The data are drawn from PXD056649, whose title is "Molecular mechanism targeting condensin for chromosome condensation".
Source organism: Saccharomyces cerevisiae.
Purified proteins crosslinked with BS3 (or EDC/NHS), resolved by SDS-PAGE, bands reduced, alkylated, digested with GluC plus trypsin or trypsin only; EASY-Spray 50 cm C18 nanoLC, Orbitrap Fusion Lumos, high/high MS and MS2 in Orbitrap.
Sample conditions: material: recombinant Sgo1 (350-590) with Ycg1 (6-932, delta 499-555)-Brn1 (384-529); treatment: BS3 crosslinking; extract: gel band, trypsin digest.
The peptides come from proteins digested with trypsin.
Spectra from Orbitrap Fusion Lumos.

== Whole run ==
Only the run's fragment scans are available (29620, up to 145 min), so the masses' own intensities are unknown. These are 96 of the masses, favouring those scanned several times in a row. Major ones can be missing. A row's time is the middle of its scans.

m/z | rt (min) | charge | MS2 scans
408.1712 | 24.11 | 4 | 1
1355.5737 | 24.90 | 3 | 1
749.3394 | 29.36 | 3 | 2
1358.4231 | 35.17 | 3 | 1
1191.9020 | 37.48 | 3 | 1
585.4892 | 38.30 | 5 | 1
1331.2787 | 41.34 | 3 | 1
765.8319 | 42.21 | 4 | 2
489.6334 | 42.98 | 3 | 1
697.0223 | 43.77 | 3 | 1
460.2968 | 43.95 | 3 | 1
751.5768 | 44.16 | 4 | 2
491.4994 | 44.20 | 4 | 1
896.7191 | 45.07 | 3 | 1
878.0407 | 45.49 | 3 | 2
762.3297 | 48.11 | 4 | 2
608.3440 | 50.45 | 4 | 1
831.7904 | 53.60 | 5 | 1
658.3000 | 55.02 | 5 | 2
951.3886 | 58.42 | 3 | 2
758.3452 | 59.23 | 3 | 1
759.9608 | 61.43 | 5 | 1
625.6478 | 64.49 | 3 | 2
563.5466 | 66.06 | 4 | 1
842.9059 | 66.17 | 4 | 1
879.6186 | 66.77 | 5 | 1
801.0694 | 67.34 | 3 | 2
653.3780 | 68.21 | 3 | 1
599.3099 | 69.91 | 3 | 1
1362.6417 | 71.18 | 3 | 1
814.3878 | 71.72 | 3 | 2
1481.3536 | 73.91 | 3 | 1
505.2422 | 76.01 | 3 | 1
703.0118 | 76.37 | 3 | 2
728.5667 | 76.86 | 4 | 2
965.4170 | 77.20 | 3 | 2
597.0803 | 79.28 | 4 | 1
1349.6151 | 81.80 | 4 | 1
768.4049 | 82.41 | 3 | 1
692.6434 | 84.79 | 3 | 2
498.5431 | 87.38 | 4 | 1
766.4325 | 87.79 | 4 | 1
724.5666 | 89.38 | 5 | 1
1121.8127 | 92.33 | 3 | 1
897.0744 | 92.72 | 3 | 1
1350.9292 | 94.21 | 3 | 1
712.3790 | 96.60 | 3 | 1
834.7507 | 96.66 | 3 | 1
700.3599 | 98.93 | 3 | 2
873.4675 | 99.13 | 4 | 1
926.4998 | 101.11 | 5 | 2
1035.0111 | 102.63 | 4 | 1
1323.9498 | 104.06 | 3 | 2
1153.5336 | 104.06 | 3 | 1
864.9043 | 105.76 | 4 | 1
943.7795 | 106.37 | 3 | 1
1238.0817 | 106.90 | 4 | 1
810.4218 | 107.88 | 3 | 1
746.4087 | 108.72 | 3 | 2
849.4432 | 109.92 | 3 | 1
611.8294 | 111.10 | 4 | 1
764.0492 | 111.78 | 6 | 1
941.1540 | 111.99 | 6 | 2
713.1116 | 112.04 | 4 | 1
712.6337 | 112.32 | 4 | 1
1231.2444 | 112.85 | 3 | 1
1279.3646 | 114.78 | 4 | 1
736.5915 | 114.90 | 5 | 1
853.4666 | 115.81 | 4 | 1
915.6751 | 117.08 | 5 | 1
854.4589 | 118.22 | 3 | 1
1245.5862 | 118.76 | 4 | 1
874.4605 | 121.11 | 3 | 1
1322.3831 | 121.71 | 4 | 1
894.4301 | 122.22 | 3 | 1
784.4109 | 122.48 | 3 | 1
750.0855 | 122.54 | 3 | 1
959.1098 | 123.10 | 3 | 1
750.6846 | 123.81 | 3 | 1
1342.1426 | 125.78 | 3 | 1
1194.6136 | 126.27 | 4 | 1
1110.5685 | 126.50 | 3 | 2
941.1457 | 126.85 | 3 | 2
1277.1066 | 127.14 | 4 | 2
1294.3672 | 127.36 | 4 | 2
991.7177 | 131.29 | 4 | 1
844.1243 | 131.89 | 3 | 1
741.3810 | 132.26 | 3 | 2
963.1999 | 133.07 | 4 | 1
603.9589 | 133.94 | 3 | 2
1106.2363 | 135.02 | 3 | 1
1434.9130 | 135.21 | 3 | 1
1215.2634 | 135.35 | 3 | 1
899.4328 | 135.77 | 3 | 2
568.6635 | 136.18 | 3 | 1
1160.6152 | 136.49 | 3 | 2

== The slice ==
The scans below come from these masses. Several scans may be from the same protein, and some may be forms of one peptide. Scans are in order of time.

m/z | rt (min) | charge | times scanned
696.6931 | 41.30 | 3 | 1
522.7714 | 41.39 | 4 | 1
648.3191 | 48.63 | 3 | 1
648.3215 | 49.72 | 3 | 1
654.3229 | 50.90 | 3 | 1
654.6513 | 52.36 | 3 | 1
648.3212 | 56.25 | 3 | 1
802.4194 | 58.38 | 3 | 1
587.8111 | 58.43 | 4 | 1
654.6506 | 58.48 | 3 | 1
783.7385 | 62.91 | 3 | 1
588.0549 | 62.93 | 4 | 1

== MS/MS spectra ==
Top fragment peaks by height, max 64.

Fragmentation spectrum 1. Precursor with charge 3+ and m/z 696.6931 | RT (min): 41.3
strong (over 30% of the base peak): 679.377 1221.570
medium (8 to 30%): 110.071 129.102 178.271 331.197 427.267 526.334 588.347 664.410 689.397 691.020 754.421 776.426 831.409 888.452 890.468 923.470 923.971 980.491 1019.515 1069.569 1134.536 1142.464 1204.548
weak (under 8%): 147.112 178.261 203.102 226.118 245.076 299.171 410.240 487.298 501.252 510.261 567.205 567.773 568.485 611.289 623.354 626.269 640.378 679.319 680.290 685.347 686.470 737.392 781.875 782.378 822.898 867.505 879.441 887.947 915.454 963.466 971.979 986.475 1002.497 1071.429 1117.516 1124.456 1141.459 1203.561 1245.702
Fragment assignments: {"147.112": "y1", "331.197": "y3", "487.298": "y4", "588.347": "y5", "689.397": "y6", "776.426": "y7", "890.468": "y8", "1019.515": "y9", "510.261": "y9 2+", "1134.536": "y10", "567.773": "y10 2+", "1221.570": "y11", "611.289": "y11 2+", "781.875": "y14 2+", "831.409": "y15 2+", "887.947": "y16 2+", "923.470": "y17 2+", "980.491": "y18 2+", "427.267": "b4", "526.334": "b5", "640.378": "b6", "754.421": "b7", "867.505": "b8", "1069.569": "b10", "879.441": "b16 2+", "129.102": "y1-H2O", "501.252": "y9-H2O 2+", "1117.516": "y10-NH3", "1203.561": "y11-H2O", "1204.548": "y11-NH3", "822.898": "y15-NH3 2+", "971.979": "y18-NH3 2+", "226.118": "b2-NH3", "410.240": "b4-NH3", "623.354": "b6-NH3", "737.392": "b7-NH3", "691.020": "p-NH3 3+", "203.102": "internal TT", "245.076": "internal DE", "299.171": "internal NAI", "782.378": "y14 2+ M+1", "888.452": "y16 2+ M+1", "923.971": "y17 2+ M+1"}
Likeliest peptide: KNAIVNNLSDENSTTRPSK (firm, 99%)
Protein: Shugoshin (SGO1, Q08490)

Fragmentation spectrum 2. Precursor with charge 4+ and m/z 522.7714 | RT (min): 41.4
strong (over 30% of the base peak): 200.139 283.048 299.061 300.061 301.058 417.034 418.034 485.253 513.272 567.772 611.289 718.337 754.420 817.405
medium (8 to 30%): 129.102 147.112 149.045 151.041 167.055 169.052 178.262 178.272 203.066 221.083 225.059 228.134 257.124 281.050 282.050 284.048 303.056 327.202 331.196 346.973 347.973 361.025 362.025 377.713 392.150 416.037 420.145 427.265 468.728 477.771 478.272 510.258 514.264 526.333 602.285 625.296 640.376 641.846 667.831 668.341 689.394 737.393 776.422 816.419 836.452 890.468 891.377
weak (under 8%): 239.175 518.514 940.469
The same neutral mass as scan 1, at another charge and at about the same time. The peaks in common include scan 1's y1, y3, y6, y7, y8, y9 2+, y10 2+ and y11 2+.
Fragment assignments: {"147.112": "y1", "331.196": "y3", "689.394": "y6", "776.422": "y7", "890.468": "y8", "510.258": "y9 2+", "567.772": "y10 2+", "611.289": "y11 2+", "667.831": "y12 2+", "427.265": "b4", "526.333": "b5", "640.376": "b6", "754.420": "b7", "377.713": "b7 2+", "477.771": "b9 2+", "129.102": "y1-H2O", "602.285": "y11-H2O 2+", "737.393": "b7-NH3", "518.514": "p-NH3 4+", "327.202": "internal IVN", "478.272": "b9 2+ M+1"}
Likeliest peptide: KNAIVNNLSDENSTTRPSK (firm, 99%)
Protein: Shugoshin (SGO1, Q08490)

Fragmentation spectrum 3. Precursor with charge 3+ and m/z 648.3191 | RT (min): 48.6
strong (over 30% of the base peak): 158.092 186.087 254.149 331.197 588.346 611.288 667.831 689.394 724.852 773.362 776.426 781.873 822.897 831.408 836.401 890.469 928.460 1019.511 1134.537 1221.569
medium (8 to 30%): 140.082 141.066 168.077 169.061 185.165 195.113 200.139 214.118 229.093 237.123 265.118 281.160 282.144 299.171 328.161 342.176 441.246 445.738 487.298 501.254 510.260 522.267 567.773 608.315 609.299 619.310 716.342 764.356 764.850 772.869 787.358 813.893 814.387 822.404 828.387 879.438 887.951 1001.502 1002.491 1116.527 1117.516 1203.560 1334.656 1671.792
Fragment assignments: {"331.197": "y3", "487.298": "y4", "588.346": "y5", "689.394": "y6", "776.426": "y7", "890.469": "y8", "445.738": "y8 2+", "1019.511": "y9", "510.260": "y9 2+", "1134.537": "y10", "567.773": "y10 2+", "1221.569": "y11", "611.288": "y11 2+", "1334.656": "y12", "667.831": "y12 2+", "724.852": "y13 2+", "773.362": "y14 2+", "822.897": "y15 2+", "879.438": "y16 2+", "186.087": "b2", "299.171": "b3", "609.299": "b6", "1001.502": "y9-H2O", "1002.491": "y9-NH3", "501.254": "y9-H2O 2+", "1116.527": "y10-H2O", "1117.516": "y10-NH3", "1203.560": "y11-H2O", "716.342": "y13-NH3 2+", "764.356": "y14-H2O 2+", "764.850": "y14-NH3 2+", "813.893": "y15-H2O 2+", "814.387": "y15-NH3 2+", "168.077": "b2-H2O", "169.061": "b2-NH3", "281.160": "b3-H2O", "282.144": "b3-NH3", "158.092": "a2"}
Likeliest peptide: NAIVN[-17.0265]NLSDENSTTRPSK (tentative, 45%) or NAIVNN[-17.0265]LSDENSTTRPSK (speculative, 25%)
Protein: Shugoshin (SGO1, Q08490), if the peptide is right

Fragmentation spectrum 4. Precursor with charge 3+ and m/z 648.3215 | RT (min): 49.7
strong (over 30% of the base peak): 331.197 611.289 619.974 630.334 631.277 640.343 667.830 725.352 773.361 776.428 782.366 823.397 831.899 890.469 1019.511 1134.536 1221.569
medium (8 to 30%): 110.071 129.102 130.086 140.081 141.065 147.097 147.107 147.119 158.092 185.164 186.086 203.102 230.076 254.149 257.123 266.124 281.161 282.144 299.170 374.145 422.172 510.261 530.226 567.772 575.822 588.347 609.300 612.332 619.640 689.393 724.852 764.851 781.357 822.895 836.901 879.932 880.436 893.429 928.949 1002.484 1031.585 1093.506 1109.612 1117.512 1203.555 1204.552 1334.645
Relative to scan 2, this peptide measures about 145.11 Da lighter. Shared peaks include that scan's y3, y6, y7, y8, y9 2+, y10 2+, y11 2+ and y12 2+. Moved by the same mass: that scan's b7 to 609.300 (b6 here).
Fragment assignments: {"331.197": "y3", "588.347": "y5", "689.393": "y6", "776.428": "y7", "890.469": "y8", "1019.511": "y9", "510.261": "y9 2+", "1134.536": "y10", "567.772": "y10 2+", "1221.569": "y11", "611.289": "y11 2+", "1334.645": "y12", "667.830": "y12 2+", "724.852": "y13 2+", "773.361": "y14 2+", "822.895": "y15 2+", "186.086": "b2", "299.170": "b3", "609.300": "b6", "129.102": "y1-H2O", "130.086": "y1-NH3", "1002.484": "y9-NH3", "1117.512": "y10-NH3", "1203.555": "y11-H2O", "1204.552": "y11-NH3", "764.851": "y14-NH3 2+", "281.161": "b3-H2O", "282.144": "b3-NH3", "158.092": "a2", "203.102": "internal TT", "725.352": "y13 2+ M+1", "823.397": "y15 2+ M+1"}
Likeliest peptide: NAIVN[-17.0265]NLSDENSTTRPSK (fair, 70%) or NAIVNN[-17.0265]LSDENSTTRPSK (speculative, 5%)
Protein: Shugoshin (SGO1, Q08490), if the peptide is right

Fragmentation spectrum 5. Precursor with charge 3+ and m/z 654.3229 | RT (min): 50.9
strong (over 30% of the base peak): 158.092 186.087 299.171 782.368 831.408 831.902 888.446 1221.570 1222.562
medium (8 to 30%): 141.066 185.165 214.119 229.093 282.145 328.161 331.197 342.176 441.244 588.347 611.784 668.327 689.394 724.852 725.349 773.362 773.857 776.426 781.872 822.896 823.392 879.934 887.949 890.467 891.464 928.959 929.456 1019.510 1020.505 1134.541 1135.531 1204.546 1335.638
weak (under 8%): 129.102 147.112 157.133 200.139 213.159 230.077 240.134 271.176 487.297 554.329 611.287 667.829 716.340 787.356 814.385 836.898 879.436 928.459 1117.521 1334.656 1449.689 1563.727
Against scan 2, the neutral mass is about 127.11 Da lighter. The peaks in common include that scan's y1, y3, y6, y7, y8, y11 2+ and y12 2+.
Fragment assignments: {"147.112": "y1", "331.197": "y3", "487.297": "y4", "588.347": "y5", "689.394": "y6", "776.426": "y7", "890.467": "y8", "1019.510": "y9", "1134.541": "y10", "1221.570": "y11", "611.287": "y11 2+", "1334.656": "y12", "667.829": "y12 2+", "724.852": "y13 2+", "1563.727": "y14", "782.368": "y14 2+", "831.902": "y15 2+", "888.446": "y16 2+", "186.087": "b2", "299.171": "b3", "129.102": "y1-H2O", "1117.521": "y10-NH3", "1204.546": "y11-NH3", "716.340": "y13-NH3 2+", "773.362": "y14-H2O 2+", "773.857": "y14-NH3 2+", "822.896": "y15-H2O 2+", "823.392": "y15-NH3 2+", "879.436": "y16-H2O 2+", "879.934": "y16-NH3 2+", "282.145": "b3-NH3", "158.092": "a2", "271.176": "a3", "185.165": "internal IV-CO", "213.159": "internal IV", "230.077": "internal N[+0.9840]N", "668.327": "y12 2+ M+1", "725.349": "y13 2+ M+1", "891.464": "y8 M+1", "1020.505": "y9 M+1"}
Likeliest peptide: NAIVN[+0.9840]NLSDENSTTRPSK (tentative, 55%) or NAIVNN[+0.9840]LSDENSTTRPSK (tentative, 40%)
Protein: Shugoshin (SGO1, Q08490)

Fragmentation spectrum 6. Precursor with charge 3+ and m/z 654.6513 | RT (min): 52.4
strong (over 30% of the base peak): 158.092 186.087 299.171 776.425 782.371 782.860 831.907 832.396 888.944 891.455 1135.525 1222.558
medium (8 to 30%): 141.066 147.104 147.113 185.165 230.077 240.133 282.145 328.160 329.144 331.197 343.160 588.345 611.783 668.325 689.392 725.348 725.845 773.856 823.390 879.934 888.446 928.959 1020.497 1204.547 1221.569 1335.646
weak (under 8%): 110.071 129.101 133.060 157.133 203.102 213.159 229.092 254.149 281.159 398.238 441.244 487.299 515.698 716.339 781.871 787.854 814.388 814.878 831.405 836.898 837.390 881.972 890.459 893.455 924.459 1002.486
Compared with scan 2, this peptide measures about 126.12 Da lighter. Shared peaks include that scan's y1, y3, y6 and y7.
Fragment assignments: {"147.113": "y1", "331.197": "y3", "487.299": "y4", "588.345": "y5", "689.392": "y6", "776.425": "y7", "891.455": "y8", "1020.497": "y9", "1135.525": "y10", "1222.558": "y11", "611.783": "y11 2+", "1335.646": "y12", "668.325": "y12 2+", "725.348": "y13 2+", "782.860": "y14 2+", "832.396": "y15 2+", "888.944": "y16 2+", "924.459": "y17 2+", "186.087": "b2", "299.171": "b3", "398.238": "b4", "129.101": "y1-H2O", "1002.486": "y9-H2O", "1204.547": "y11-H2O", "716.339": "y13-H2O 2+", "773.856": "y14-H2O 2+", "823.390": "y15-H2O 2+", "879.934": "y16-H2O 2+", "281.159": "b3-H2O", "282.145": "b3-NH3", "158.092": "a2", "185.165": "internal IV-CO", "203.102": "internal TT", "213.159": "internal IV", "230.077": "internal N[+0.9840]N", "329.144": "internal VN[+0.9840]N", "343.160": "internal N[+0.9840]NL", "725.845": "y13 2+ M+1"}
Likeliest peptide: NAIVN[+0.9840]NLSDEN[+0.9840]STTRPSK (fair, 75%) or NAIVNN[+0.9840]LSDEN[+0.9840]STTRPSK (speculative, 20%)
Protein: Shugoshin (SGO1, Q08490)

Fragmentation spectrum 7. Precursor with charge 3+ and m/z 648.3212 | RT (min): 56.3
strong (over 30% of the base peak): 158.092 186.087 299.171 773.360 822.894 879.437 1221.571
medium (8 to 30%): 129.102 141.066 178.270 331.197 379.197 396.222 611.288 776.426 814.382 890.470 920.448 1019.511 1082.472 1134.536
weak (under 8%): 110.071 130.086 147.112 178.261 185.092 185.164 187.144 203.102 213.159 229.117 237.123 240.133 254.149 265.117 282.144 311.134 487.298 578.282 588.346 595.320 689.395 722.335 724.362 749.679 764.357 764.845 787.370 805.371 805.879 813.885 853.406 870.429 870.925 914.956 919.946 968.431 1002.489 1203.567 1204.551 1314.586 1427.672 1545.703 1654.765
Fragment assignments: {"147.112": "y1", "331.197": "y3", "487.298": "y4", "588.346": "y5", "689.395": "y6", "776.426": "y7", "890.470": "y8", "1019.511": "y9", "1134.536": "y10", "1221.571": "y11", "611.288": "y11 2+", "1545.703": "y14", "773.360": "y14 2+", "822.894": "y15 2+", "879.437": "y16 2+", "914.956": "y17 2+", "186.087": "b2", "299.171": "b3", "129.102": "y1-H2O", "130.086": "y1-NH3", "1002.489": "y9-NH3", "1203.567": "y11-H2O", "1204.551": "y11-NH3", "764.357": "y14-H2O 2+", "764.845": "y14-NH3 2+", "813.885": "y15-H2O 2+", "814.382": "y15-NH3 2+", "870.429": "y16-H2O 2+", "870.925": "y16-NH3 2+", "282.144": "b3-NH3", "158.092": "a2", "185.092": "internal PS", "185.164": "internal IV-CO", "203.102": "internal TT", "213.159": "internal IV", "311.134": "internal VN[-17.0265]N"}
Likeliest peptide: NAIVN[-17.0265]NLSDENSTTRPSK (speculative, 35%) or NAIVNN[-17.0265]LSDENSTTRPSK (speculative, 35%)
Protein: Shugoshin (SGO1, Q08490), if the peptide is right

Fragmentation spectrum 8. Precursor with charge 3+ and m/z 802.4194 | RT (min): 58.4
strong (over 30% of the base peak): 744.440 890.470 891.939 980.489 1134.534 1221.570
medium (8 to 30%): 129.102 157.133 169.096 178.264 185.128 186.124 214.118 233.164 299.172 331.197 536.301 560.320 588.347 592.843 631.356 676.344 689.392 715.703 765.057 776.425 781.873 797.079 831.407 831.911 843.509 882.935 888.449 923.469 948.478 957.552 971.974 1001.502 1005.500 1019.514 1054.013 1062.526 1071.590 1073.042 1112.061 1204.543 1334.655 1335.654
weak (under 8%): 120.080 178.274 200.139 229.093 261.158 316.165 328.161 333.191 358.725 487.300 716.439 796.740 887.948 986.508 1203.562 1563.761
Relative to scan 1, this peptide measures about 317.18 Da heavier. Shared peaks include scan 1's y9, y10, y11, y14 2+, y15 2+, y16 2+, y17 2+ and y18 2+. Shifted by that mass: scan 1's b4 to 744.440 (b6 here), b5 to 843.509 (b7 here), b6 to 957.552 (b8 here), b7 to 1071.590 (b9 here).
Fragment assignments: {"331.197": "y3", "487.300": "y4", "588.347": "y5", "689.392": "y6", "776.425": "y7", "890.470": "y8", "1019.514": "y9", "1134.534": "y10", "1221.570": "y11", "1334.655": "y12", "781.873": "y14 2+", "831.407": "y15 2+", "887.948": "y16 2+", "923.469": "y17 2+", "980.489": "y18 2+", "1073.042": "y19 2+", "715.703": "y19 3+", "261.158": "b2", "560.320": "b4", "631.356": "b5", "744.440": "b6", "843.509": "b7", "957.552": "b8", "1071.590": "b9", "536.301": "b9 2+", "592.843": "b10 2+", "129.102": "y1-H2O", "1001.502": "y9-H2O", "1203.562": "y11-H2O", "1204.543": "y11-NH3", "971.974": "y18-NH3 2+", "233.164": "a2", "796.740": "p-NH3 3+", "157.133": "internal AI-CO", "185.128": "internal AI", "186.124": "internal VN-CO", "214.118": "internal VN", "229.093": "internal NN", "299.172": "internal NAI", "328.161": "internal VNN", "333.191": "internal FK[+57.0215]", "120.080": "imm F", "797.079": "p-NH3 3+ M+1", "831.911": "y15 2+ M+1", "888.449": "y16 2+ M+1", "1335.654": "y12 M+1"}
Likeliest peptide: LFK[+57.0215]NAIVNNLSDENSTTRPSK (good, 90%)
Protein: Shugoshin (SGO1, Q08490)

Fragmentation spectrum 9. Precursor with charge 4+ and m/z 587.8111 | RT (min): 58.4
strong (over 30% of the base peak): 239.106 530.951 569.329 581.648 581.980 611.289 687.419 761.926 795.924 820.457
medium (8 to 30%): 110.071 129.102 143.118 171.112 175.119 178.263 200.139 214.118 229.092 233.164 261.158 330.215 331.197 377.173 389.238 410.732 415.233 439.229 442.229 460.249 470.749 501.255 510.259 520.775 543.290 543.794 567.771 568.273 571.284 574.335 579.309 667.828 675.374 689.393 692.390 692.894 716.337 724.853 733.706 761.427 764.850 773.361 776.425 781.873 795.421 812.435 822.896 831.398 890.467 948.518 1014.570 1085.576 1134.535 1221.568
Compared with scan 8, the neutral mass is about 57.02 Da lighter. Recurring here: scan 8's b2, y3, y6, y7, y8, y10, y11 and y14 2+. Shifted by that mass: that scan's b5 to 574.335, b6 to 687.419, b9 to 1014.570.
Fragment assignments: {"331.197": "y3", "689.393": "y6", "776.425": "y7", "890.467": "y8", "510.259": "y9 2+", "1134.535": "y10", "567.771": "y10 2+", "1221.568": "y11", "611.289": "y11 2+", "667.828": "y12 2+", "724.853": "y13 2+", "781.873": "y14 2+", "261.158": "b2", "574.335": "b5", "687.419": "b6", "1014.570": "b9", "129.102": "y1-H2O", "501.255": "y9-H2O 2+", "716.337": "y13-NH3 2+", "773.361": "y14-NH3 2+", "822.896": "y15-NH3 2+", "233.164": "a2", "568.273": "y10 2+ M+1"}
Likeliest peptide: LFKNAIVNNLSDENSTTRPSK (firm, 99%)
Protein: Shugoshin (SGO1, Q08490)

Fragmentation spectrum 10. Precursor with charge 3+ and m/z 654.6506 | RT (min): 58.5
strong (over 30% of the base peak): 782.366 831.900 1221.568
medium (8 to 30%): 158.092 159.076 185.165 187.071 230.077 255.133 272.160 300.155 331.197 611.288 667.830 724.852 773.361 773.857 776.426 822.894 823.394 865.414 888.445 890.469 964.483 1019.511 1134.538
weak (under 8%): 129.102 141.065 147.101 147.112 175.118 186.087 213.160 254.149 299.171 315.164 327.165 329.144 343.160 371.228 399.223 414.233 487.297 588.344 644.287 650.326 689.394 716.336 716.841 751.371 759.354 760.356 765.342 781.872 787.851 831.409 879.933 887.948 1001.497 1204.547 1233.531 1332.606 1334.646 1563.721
Compared with scan 2, the neutral mass is about 126.13 Da lighter. Recurring here: that scan's y1, y3, y6, y7, y8, y11 2+ and y12 2+.
Fragment assignments: {"147.112": "y1", "331.197": "y3", "487.297": "y4", "588.344": "y5", "689.394": "y6", "776.426": "y7", "890.469": "y8", "1019.511": "y9", "1134.538": "y10", "1221.568": "y11", "611.288": "y11 2+", "1334.646": "y12", "667.830": "y12 2+", "724.852": "y13 2+", "1563.721": "y14", "782.366": "y14 2+", "831.900": "y15 2+", "888.445": "y16 2+", "187.071": "b2", "300.155": "b3", "399.223": "b4", "129.102": "y1-H2O", "1001.497": "y9-H2O", "1204.547": "y11-NH3", "716.336": "y13-NH3 2+", "773.361": "y14-H2O 2+", "773.857": "y14-NH3 2+", "822.894": "y15-H2O 2+", "823.394": "y15-NH3 2+", "879.933": "y16-NH3 2+", "159.076": "a2", "272.160": "a3", "371.228": "a4", "185.165": "internal IV-CO", "213.160": "internal IV", "230.077": "internal N[+0.9840]N", "315.164": "internal NLS", "329.144": "internal VN[+0.9840]N", "343.160": "internal N[+0.9840]NL", "716.841": "y13-NH3 2+ M+1"}
Likeliest peptide: N[+0.9840]AIVN[+0.9840]NLSDENSTTRPSK (good, 95%)
Protein: Shugoshin (SGO1, Q08490)

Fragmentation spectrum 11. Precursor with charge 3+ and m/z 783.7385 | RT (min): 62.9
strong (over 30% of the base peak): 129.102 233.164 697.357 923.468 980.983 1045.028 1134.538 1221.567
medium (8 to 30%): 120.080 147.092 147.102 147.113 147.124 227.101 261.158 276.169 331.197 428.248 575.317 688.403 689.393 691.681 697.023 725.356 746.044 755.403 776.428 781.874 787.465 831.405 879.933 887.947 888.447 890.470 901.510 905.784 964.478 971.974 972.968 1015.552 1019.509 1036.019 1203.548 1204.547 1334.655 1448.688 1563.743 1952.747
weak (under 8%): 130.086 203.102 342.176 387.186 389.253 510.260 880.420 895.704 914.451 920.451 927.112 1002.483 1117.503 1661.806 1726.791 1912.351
Compared with scan 9, the neutral mass is about 0.98 Da heavier. The peaks in common include scan 9's y3, y6, y7, y8, y9 2+, y10, y11 and y14 2+. Shifted by that mass: that scan's b5 to 575.317, b6 to 688.403, b9 to 1015.552.
Fragment assignments: {"147.113": "y1", "331.197": "y3", "689.393": "y6", "776.428": "y7", "890.470": "y8", "1019.509": "y9", "510.260": "y9 2+", "1134.538": "y10", "1221.567": "y11", "1334.655": "y12", "1448.688": "y13", "781.874": "y14 2+", "1661.806": "y15", "831.405": "y15 2+", "887.947": "y16 2+", "923.468": "y17 2+", "980.983": "y18 2+", "1045.028": "y19 2+", "697.023": "y19 3+", "746.044": "y20 3+", "261.158": "b2", "389.253": "b3", "575.317": "b5", "688.403": "b6", "787.465": "b7", "901.510": "b8", "1015.552": "b9", "129.102": "y1-H2O", "130.086": "y1-NH3", "1002.483": "y9-NH3", "1117.503": "y10-NH3", "1203.548": "y11-H2O", "1204.547": "y11-NH3", "914.451": "y17-H2O 2+", "971.974": "y18-H2O 2+", "1036.019": "y19-H2O 2+", "233.164": "a2", "203.102": "internal TT", "276.169": "internal FK", "342.176": "internal NNL", "428.248": "internal KN[+0.9840]AI", "120.080": "imm F", "697.357": "y19 3+ M+1", "888.447": "y16 2+ M+1"}
Likeliest peptide: LFKN[+0.9840]AIVNNLSDENSTTRPSK (firm, 99%)
Protein: Shugoshin (SGO1, Q08490)

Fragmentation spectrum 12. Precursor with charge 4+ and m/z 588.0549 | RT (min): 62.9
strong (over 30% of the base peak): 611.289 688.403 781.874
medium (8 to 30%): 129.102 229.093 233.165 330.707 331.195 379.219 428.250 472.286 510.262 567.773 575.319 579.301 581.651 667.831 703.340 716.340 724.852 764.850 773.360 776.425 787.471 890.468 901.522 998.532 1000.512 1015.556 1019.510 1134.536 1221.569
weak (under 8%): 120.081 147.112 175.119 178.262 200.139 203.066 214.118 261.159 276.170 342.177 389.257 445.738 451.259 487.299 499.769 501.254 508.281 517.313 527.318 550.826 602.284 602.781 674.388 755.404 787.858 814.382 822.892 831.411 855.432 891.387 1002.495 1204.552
Same neutral mass as scan 11, in a different charge state and at about the same time. Shared peaks include that scan's y7, y8, y9, y9 2+, y10, y11, y14 2+ and y15 2+.
Fragment assignments: {"147.112": "y1", "331.195": "y3", "487.299": "y4", "776.425": "y7", "890.468": "y8", "445.738": "y8 2+", "1019.510": "y9", "510.262": "y9 2+", "1134.536": "y10", "567.773": "y10 2+", "1221.569": "y11", "611.289": "y11 2+", "667.831": "y12 2+", "724.852": "y13 2+", "781.874": "y14 2+", "831.411": "y15 2+", "261.159": "b2", "389.257": "b3", "575.319": "b5", "688.403": "b6", "787.471": "b7", "451.259": "b8 2+", "1015.556": "b9", "508.281": "b9 2+", "129.102": "y1-H2O", "501.254": "y9-H2O 2+", "1204.552": "y11-NH3", "602.284": "y11-H2O 2+", "602.781": "y11-NH3 2+", "716.340": "y13-NH3 2+", "773.360": "y14-NH3 2+", "822.892": "y15-NH3 2+", "998.532": "b9-NH3", "499.769": "b9-NH3 2+", "233.165": "a2", "203.066": "internal SD", "214.118": "internal VN", "229.093": "internal NN", "276.170": "internal FK", "342.177": "internal NNL", "428.250": "internal KN[+0.9840]AI", "120.081": "imm F"}
Likeliest peptide: LFKN[+0.9840]AIVNNLSDENSTTRPSK (good, 95%)
Protein: Shugoshin (SGO1, Q08490)

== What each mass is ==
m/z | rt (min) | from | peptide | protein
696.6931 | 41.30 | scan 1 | KNAIVNNLSDENSTTRPSK | SGO1
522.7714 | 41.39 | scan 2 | KNAIVNNLSDENSTTRPSK | SGO1
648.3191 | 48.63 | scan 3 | NAIVN[-17.0265]NLSDENSTTRPSK (only a guess) | SGO1, if the peptide is right
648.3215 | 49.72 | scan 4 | NAIVN[-17.0265]NLSDENSTTRPSK (uncertain) | SGO1, if the peptide is right
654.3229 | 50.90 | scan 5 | NAIVN[+0.9840]NLSDENSTTRPSK (site uncertain) | SGO1
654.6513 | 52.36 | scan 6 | NAIVN[+0.9840]NLSDEN[+0.9840]STTRPSK (site uncertain) | SGO1
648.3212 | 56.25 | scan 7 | NAIVN[-17.0265]NLSDENSTTRPSK (only a guess) | SGO1, if the peptide is right
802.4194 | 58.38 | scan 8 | LFK[+57.0215]NAIVNNLSDENSTTRPSK | SGO1
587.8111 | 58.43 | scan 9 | LFKNAIVNNLSDENSTTRPSK | SGO1
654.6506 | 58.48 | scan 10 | N[+0.9840]AIVN[+0.9840]NLSDENSTTRPSK | SGO1
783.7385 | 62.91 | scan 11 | LFKN[+0.9840]AIVNNLSDENSTTRPSK | SGO1
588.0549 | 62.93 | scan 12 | LFKN[+0.9840]AIVNNLSDENSTTRPSK | SGO1

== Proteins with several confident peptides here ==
- Scans 1, 2, 5, 6, 8, 9, 10, 11 and 12: 3 peptides of Shugoshin (SGO1, Q08490). These scans cover residues 508-528 of its 590 residues. Scans 3, 4 and 7 may belong here too.